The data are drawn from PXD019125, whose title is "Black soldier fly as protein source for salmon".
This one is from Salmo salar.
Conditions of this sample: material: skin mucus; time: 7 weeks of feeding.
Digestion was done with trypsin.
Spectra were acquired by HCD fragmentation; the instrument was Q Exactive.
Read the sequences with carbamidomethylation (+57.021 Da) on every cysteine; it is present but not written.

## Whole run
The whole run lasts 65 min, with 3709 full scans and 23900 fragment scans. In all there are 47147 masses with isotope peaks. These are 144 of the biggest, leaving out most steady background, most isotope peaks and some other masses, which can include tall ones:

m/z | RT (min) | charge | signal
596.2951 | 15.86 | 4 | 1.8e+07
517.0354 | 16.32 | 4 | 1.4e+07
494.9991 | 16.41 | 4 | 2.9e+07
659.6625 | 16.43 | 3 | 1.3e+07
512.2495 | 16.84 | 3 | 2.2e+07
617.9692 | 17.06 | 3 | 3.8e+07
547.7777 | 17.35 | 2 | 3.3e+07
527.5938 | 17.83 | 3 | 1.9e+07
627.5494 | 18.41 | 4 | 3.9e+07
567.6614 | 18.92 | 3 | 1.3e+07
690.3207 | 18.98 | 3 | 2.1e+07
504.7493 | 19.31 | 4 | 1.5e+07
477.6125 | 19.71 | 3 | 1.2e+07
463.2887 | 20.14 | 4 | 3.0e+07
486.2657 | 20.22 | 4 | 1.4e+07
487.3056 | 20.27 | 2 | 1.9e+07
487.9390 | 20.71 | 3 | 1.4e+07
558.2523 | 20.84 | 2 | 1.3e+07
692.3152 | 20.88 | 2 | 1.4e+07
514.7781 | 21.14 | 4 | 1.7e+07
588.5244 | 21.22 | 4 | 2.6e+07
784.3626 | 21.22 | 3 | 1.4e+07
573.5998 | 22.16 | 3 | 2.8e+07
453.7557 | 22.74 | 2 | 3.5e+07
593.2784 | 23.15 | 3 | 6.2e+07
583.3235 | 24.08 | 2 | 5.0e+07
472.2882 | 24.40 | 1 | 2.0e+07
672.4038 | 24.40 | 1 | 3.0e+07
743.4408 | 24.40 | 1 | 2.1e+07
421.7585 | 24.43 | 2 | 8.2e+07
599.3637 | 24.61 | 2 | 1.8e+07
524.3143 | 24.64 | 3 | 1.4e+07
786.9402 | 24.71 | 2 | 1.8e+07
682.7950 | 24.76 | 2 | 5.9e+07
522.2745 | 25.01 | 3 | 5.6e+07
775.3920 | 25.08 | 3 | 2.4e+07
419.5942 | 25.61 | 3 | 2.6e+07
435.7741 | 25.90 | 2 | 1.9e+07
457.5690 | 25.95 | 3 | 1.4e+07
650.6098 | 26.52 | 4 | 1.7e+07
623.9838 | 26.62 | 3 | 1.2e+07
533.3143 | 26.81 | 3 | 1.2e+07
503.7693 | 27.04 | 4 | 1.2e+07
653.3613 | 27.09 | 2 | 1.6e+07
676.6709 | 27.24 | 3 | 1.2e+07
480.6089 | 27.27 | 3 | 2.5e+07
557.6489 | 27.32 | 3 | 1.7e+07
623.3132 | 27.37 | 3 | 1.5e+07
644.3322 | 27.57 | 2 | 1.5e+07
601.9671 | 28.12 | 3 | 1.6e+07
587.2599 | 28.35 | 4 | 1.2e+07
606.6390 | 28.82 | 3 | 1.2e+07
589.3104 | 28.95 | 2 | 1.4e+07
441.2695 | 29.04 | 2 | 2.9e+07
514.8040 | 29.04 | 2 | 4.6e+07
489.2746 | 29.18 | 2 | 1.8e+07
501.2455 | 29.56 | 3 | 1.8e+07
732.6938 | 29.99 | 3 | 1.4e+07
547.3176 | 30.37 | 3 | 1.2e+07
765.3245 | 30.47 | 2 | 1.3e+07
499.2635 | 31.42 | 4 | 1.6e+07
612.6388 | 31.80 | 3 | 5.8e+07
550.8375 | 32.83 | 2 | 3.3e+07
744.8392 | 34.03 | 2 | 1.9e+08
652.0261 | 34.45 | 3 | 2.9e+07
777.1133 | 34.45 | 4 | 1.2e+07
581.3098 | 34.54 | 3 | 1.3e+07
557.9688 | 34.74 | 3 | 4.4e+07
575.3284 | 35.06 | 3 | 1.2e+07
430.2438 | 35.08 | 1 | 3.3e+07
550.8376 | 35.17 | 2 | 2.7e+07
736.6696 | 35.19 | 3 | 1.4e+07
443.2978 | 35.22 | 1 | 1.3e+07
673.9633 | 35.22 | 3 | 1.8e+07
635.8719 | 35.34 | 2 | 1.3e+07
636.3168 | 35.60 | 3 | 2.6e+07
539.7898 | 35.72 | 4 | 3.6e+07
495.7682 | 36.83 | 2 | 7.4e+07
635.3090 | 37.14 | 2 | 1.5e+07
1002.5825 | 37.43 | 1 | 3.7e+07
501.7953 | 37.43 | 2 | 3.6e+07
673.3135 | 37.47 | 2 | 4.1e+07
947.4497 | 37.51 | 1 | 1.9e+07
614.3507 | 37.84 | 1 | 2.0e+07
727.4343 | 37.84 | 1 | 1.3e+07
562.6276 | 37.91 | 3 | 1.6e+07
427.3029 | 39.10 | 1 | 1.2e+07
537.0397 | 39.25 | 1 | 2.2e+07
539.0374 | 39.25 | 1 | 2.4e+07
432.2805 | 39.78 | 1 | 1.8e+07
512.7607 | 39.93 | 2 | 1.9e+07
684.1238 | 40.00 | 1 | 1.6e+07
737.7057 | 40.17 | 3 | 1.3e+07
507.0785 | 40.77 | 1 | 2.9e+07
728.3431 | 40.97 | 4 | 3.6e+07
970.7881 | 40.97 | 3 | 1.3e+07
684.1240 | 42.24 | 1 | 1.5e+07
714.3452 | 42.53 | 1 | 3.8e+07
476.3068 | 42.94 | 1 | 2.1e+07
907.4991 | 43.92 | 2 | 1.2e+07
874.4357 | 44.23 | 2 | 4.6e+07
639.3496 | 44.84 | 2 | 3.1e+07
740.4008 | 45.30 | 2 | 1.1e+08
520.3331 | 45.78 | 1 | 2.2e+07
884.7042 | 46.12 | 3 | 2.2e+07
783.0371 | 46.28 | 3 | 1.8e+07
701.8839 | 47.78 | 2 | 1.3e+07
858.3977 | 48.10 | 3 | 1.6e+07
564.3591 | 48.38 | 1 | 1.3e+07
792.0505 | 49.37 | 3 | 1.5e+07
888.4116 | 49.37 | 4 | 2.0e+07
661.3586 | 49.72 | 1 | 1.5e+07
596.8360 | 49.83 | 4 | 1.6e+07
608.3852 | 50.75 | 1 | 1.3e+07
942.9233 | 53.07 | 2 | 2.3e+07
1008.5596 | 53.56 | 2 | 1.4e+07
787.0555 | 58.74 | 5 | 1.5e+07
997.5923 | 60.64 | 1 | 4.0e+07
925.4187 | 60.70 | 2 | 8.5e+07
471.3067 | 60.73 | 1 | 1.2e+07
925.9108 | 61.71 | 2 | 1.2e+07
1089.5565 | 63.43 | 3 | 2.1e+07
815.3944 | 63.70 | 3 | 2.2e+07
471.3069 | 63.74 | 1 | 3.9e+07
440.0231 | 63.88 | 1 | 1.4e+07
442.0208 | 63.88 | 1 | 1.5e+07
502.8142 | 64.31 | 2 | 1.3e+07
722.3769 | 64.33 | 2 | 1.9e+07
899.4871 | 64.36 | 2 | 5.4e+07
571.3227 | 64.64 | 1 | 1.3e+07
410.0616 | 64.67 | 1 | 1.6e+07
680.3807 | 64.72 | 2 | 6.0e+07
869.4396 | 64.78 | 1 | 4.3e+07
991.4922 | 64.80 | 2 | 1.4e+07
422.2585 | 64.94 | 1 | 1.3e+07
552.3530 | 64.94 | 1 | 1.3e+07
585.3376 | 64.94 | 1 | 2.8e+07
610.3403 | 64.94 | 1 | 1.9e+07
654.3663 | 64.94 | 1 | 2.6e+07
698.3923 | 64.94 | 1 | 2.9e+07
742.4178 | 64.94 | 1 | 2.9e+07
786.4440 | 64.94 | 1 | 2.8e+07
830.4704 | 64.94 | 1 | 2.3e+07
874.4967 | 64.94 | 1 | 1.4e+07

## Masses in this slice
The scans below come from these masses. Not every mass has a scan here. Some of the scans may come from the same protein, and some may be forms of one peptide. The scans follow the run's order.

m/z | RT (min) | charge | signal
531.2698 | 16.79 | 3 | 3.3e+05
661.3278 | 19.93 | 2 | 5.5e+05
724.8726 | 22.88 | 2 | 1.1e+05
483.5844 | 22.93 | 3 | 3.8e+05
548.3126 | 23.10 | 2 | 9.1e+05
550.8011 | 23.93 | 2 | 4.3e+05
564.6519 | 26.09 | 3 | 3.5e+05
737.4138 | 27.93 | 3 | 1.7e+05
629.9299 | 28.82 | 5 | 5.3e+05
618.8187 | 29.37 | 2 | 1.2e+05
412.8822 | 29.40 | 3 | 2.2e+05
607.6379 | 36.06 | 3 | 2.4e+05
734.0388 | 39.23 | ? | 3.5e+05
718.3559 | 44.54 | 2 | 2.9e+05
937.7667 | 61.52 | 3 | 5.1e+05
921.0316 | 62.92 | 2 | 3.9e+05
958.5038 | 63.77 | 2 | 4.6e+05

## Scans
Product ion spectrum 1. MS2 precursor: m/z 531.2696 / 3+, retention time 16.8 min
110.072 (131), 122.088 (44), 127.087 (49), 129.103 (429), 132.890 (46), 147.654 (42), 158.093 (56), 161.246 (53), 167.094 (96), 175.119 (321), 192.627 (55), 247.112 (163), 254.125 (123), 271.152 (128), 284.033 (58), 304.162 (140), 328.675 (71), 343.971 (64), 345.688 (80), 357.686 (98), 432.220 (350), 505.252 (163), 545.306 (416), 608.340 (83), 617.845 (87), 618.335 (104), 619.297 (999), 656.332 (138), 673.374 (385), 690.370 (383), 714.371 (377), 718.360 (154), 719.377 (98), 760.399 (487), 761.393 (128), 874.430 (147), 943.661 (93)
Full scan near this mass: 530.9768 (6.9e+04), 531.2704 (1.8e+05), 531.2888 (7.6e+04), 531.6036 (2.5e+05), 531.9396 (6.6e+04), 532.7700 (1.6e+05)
Assignments:
175.119: y1 +R
304.162: y2 +E
432.220: y3 +Q
545.306: y4 +L
673.374: y5 +Q
760.399: y6 +S
874.430: y7 +N
271.152: b2 +NR
505.252: b4 +YA
619.297: b5 +N
718.360: b6 +V
158.093: y1-NH3
656.332: y5-NH3
328.675: y5-NH3 2+
254.125: b2-NH3
690.370: a6
Best candidate: NRYANVNSQLQER (high)

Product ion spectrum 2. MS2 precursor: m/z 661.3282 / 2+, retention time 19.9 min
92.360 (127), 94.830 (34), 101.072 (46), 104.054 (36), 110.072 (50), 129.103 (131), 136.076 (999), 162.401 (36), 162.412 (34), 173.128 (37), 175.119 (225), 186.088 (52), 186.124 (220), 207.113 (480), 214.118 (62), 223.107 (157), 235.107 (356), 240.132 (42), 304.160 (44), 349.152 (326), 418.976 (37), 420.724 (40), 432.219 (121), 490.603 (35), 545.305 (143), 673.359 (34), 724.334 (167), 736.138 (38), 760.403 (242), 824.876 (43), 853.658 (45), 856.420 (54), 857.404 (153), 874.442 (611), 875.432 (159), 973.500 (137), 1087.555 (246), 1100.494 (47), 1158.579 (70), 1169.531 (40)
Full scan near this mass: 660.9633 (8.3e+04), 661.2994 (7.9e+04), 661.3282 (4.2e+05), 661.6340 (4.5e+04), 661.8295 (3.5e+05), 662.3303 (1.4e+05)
Relative to scan 1, this peptide measures about 270.15 Da lighter. Shared peaks include that scan's y1, y2, y3, y4, y5, y6 and y7. Moved by the same mass: scan 1's b4 to 235.107 (b2 here), b5 to 349.152 (b3 here).
Assignments:
175.119: y1 +R
304.160: y2 +E
432.219: y3 +Q
545.305: y4 +L
673.359: y5 +Q
760.403: y6 +S
874.442: y7 +N
973.500: y8 +V
1087.555: y9 +N
1158.579: y10 +A
235.107: b2 +YA
349.152: b3 +N
856.420: y7-H2O
857.404: y7-NH3
207.113: a2
186.088: int. AN
186.124: int. NV-CO
214.118: int. NV
101.072: imm. Q
136.076: imm. Y
Best candidate: YANVNSQLQER (high)

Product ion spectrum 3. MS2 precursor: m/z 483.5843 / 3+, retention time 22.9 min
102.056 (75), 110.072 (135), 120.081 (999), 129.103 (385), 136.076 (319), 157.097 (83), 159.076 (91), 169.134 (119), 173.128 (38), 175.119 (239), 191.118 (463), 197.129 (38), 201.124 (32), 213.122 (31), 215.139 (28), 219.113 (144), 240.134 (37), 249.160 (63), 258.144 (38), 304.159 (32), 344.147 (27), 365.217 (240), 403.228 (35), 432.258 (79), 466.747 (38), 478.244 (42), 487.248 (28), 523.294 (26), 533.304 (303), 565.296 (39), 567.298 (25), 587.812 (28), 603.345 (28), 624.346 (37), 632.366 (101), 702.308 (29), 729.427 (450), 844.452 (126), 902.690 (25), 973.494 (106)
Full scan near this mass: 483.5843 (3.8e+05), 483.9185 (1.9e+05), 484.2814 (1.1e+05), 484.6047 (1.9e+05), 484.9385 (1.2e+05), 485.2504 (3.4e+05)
Assignments:
175.119: y1 +R
304.159: y2 +E
432.258: y3 +K
533.304: y4 +T
632.366: y5 +V
729.427: y6 +P
365.217: y6 2+
844.452: y7 +D
973.494: y8 +E
487.248: y8 2+
565.296: y10 2+ +GV
219.113: b2 +AF
478.244: y8-H2O 2+
702.308: b7-H2O
191.118: a2
129.103: int. GV-CO
157.097: int. GV
159.076: int. TG
169.134: int. PV-CO
173.128: int. VT-CO
197.129: int. PV
201.124: int. VT
240.134: int. KE-H2O
258.144: int. KE
344.147: int. VED
102.056: imm. E
120.081: imm. F
Best candidate: AFTGVEDPVTKER (high)

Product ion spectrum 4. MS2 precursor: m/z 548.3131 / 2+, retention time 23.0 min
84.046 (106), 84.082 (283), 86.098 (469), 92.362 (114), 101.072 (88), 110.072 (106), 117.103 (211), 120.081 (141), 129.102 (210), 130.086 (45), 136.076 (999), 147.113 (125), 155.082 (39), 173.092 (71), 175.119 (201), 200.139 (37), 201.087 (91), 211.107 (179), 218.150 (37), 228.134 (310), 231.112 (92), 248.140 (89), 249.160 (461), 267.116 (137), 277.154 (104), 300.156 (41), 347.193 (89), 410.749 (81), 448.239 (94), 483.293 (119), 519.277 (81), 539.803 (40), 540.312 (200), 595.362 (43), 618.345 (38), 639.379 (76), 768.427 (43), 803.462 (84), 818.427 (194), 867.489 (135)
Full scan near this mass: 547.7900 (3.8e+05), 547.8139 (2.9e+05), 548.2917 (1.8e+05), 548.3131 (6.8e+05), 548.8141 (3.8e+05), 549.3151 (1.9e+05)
Assignments:
147.113: y1 +K
218.150: y2 +A
483.293: y5 +PPA
540.312: y6 +G
639.379: y7 +V
768.427: y8 +E
867.489: y9 +V
228.134: b2 +VQ
129.102: y1-H2O
130.086: y1-NH3
211.107: b2-NH3
200.139: a2
84.046: imm. E-H2O
84.082: imm. K-NH3
101.072: imm. Q
Best candidate: VQVEVGPPAAK picked at isotope +1 (high)

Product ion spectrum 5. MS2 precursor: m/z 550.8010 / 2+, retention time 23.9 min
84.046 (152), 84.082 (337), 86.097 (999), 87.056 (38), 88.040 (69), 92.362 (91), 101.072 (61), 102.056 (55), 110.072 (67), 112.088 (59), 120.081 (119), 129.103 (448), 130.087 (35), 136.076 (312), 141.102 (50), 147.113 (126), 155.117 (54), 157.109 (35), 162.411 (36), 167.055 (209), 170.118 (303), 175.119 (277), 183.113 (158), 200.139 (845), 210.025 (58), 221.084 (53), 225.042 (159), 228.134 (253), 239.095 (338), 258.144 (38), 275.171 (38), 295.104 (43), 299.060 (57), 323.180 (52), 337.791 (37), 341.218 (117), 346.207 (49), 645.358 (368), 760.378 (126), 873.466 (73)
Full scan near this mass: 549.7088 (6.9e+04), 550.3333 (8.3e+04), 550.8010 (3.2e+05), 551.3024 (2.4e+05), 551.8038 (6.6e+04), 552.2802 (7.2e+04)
Assignments:
147.113: y1 +K
275.171: y2 +Q
346.207: y3 +A
645.358: y6 +PTT
323.180: y6 2+
760.378: y7 +D
873.466: y8 +I
228.134: b2 +NL
341.218: b3 +I
129.103: y1-H2O
130.087: y1-NH3
258.144: y2-NH3
87.056: a1
200.139: a2
84.046: imm. Q-NH3
84.082: imm. K-NH3
86.097: imm. L/I
88.040: imm. D
101.072: imm. Q
Best candidate: NLIDPTTAQK (fairly high)

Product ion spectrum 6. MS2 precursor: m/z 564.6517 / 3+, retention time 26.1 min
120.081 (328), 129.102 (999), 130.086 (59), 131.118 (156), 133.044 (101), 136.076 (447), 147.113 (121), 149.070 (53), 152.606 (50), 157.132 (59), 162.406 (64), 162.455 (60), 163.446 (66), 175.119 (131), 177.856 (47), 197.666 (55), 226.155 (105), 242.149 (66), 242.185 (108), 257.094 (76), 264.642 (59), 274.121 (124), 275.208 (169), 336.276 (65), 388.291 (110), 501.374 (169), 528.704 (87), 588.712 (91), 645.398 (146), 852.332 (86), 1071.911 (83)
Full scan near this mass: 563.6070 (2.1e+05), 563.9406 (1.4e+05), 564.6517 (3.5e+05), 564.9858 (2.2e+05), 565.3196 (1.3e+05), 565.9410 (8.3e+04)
Assignments:
147.113: y1 +K
275.208: y2 +K
388.291: y3 +I
501.374: y4 +L
645.398: y11 2+
274.121: b2 +LC
129.102: y1-H2O
130.086: y1-NH3
133.044: imm. C(cam)
136.076: imm. Y
Best candidate: LCEPKEASYILIKK (fairly high)

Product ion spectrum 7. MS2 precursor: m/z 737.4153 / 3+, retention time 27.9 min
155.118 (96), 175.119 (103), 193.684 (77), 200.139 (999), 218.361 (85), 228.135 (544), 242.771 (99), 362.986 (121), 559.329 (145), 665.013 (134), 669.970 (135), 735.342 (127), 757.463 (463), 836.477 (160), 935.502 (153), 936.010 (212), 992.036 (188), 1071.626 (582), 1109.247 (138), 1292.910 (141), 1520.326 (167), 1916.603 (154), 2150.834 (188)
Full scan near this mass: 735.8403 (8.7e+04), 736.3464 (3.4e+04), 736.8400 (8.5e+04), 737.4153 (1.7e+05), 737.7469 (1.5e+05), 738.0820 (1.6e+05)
Assignments:
175.119: y1 +R
559.329: y4 +KQQ
757.463: y6 +VV
1071.626: y9 +SQV
935.502: y16 2+
992.036: y17 2+ +I
228.135: b2 +NI
200.139: a2
936.010: y16 2+ isotope
Best candidate: NIIAQNEEKVSQVVVKQQR (fairly high)

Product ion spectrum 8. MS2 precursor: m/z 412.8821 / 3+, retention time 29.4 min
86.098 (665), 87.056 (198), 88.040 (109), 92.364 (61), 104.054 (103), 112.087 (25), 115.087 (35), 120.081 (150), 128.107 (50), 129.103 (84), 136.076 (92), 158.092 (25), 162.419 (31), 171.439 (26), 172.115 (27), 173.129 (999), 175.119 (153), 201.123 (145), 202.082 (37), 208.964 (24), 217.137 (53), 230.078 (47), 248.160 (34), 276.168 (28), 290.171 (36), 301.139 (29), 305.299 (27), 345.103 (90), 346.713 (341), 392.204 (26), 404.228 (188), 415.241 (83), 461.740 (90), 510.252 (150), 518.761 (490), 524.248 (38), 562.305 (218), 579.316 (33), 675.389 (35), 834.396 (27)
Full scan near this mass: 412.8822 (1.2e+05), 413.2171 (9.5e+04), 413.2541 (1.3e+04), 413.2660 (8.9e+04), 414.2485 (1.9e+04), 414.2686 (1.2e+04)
Assignments:
175.119: y1 +R
276.168: y2 +T
290.171: y4 2+ +FR
346.713: y5 2+ +I
404.228: y6 2+ +D
461.740: y7 2+ +D
518.761: y8 2+ +N
201.123: b2 +SL
158.092: y1-NH3
415.241: y3-NH3
562.305: y4-NH3
675.389: y5-NH3
510.252: y8-NH3 2+
173.129: a2
202.082: int. ND-CO
230.078: int. ND
345.103: int. NDD
86.098: imm. L/I
87.056: imm. N
88.040: imm. D
112.087: imm. R-NH3
120.081: imm. F
Best candidate: SLNDDIFRTR (high)

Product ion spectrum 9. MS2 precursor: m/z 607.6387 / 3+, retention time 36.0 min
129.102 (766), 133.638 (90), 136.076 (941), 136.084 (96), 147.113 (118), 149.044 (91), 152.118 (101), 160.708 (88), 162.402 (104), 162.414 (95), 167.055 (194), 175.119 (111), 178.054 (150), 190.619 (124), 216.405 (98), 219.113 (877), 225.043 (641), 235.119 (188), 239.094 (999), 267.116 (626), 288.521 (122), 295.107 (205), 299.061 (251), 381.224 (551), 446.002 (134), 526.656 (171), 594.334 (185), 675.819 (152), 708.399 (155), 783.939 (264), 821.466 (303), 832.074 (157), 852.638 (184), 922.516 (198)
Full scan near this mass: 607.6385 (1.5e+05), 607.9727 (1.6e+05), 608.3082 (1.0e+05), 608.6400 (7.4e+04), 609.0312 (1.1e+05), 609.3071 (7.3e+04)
Assignments:
147.113: y1 +K
381.224: y3 +PH
594.334: y5 +VN
821.466: y8 +GGL
922.516: y9 +T
295.107: b2 +YM
129.102: y1-H2O
267.116: a2
136.076: imm. Y
Best candidate: YMEAQYLTGGLVNPHK (fairly high)

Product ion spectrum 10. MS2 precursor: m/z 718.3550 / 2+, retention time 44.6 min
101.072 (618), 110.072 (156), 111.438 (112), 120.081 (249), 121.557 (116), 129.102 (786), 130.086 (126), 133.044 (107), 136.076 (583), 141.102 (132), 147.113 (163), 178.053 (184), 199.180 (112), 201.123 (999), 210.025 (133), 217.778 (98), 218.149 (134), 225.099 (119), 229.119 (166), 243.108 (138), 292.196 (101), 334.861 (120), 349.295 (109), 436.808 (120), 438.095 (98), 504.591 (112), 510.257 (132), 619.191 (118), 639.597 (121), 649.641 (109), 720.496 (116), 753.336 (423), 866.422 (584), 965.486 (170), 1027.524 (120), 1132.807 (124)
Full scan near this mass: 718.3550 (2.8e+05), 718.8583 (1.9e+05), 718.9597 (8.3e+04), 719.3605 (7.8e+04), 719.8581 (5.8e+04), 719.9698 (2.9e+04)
Assignments:
147.113: y1 +K
218.149: y2 +A
510.257: y4 +YE
753.336: y6 +NE
866.422: y7 +L
965.486: y8 +V
229.119: b2 +DL
129.102: y1-H2O
130.086: y1-NH3
201.123: a2
243.108: int. QN
101.072: imm. Q
136.076: imm. Y
Best candidate: DLQNVLNEYEAK (high)

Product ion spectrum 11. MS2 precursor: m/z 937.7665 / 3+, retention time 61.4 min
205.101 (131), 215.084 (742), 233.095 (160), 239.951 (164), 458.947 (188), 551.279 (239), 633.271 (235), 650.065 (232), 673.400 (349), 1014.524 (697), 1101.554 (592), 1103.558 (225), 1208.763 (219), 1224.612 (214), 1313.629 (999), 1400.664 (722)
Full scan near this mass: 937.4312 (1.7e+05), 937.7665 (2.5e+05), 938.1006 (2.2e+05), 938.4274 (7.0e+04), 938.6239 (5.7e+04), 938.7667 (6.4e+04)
Assignments:
673.400: y6
1014.524: y9 +PED
1101.554: y10 +S
551.279: y10 2+
1313.629: y12 +PD
1400.664: y13 +S
233.095: b2 +MT
215.084: b2-H2O
205.101: a2
633.271: int. PSWFD
Best candidate: MTMPSWFDLMGLSPDSPEDEAGIKR picked at isotope +1 (fairly high)

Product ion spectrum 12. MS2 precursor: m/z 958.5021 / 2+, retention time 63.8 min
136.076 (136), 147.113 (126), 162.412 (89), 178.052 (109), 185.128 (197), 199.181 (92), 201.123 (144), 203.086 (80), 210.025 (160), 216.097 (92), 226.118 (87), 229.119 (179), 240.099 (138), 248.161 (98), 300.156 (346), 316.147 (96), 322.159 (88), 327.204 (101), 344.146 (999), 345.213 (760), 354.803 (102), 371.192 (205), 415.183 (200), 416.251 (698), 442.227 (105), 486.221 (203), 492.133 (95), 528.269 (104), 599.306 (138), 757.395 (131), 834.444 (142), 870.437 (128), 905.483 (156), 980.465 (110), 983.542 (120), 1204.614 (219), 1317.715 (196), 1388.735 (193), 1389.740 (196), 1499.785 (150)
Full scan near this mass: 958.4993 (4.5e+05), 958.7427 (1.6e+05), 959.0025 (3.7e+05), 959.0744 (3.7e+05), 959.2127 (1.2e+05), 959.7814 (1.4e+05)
Assignments:
147.113: y1 +K
248.161: y2 +T
345.213: y3 +P
416.251: y4 +A
834.444: y8
905.483: y9 +A
1204.614: y12 +DAL
1317.715: y13 +L
1388.735: y14 +A
229.119: b2 +ID
344.146: b3 +D
528.269: b5 +LA
599.306: b6 +A
327.204: y3-H2O
201.123: a2
316.147: a3
185.128: int. LA
300.156: int. DLA
371.192: int. DLAA
415.183: int. DDLA
1389.740: y14 isotope
Best candidate: IDDLAALDALAGDFVAPTK (high)

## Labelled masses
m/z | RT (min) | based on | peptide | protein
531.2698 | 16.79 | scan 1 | NRYANVNSQLQER | Envoplakin isoform X1 (A0ABM3EJB6)
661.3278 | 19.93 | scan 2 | YANVNSQLQER | Envoplakin isoform X1 (A0ABM3EJB6)
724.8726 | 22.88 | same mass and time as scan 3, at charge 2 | AFTGVEDPVTKER | Envoplakin isoform X1 (A0ABM3EJB6)
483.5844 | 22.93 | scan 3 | AFTGVEDPVTKER | Envoplakin isoform X1 (A0ABM3EJB6)
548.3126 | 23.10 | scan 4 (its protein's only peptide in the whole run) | VQVEVGPPAAK picked at isotope +1 | ical (rests on one peptide)
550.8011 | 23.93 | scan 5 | NLIDPTTAQK | Envoplakin isoform X1 (A0ABM3EJB6)
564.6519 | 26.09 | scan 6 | LCEPKEASYILIKK | H1B
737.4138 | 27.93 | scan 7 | NIIAQNEEKVSQVVVKQQR | Envoplakin isoform X1 (A0ABM3EJB6)
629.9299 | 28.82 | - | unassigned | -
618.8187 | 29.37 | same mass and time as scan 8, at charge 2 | SLNDDIFRTR | Envoplakin isoform X1 (A0ABM3EJB6)
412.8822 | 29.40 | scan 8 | SLNDDIFRTR | Envoplakin isoform X1 (A0ABM3EJB6)
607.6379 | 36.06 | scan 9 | YMEAQYLTGGLVNPHK | Envoplakin isoform X1 (A0ABM3EJB6)
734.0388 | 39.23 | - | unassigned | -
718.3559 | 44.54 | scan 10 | DLQNVLNEYEAK | Envoplakin isoform X1 (A0ABM3EJB6)
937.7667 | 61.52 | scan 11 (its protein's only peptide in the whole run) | MTMPSWFDLMGLSPDSPEDEAGIKR picked at isotope +1 | lypa2 (rests on one peptide)
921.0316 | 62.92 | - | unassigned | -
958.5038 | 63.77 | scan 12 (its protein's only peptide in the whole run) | IDDLAALDALAGDFVAPTK | ical (rests on one peptide)

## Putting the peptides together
- Scans 1, 2, 3, 5, 7, 8, 9 and 10: 8 peptides of Envoplakin isoform X1 (LOC106601393, A0ABM3EJB6). These scans cover residues 708-720, 792-803, 861-879, 1085-1094, 1841-1850, 1895-1907 and 1927-1942 of its 2030 residues.
- Scans 4 and 12: 2 peptides of Calpastatin (ical, A0A1S3L9R0). These scans cover residues 269-279 and 589-607 of its 978 residues.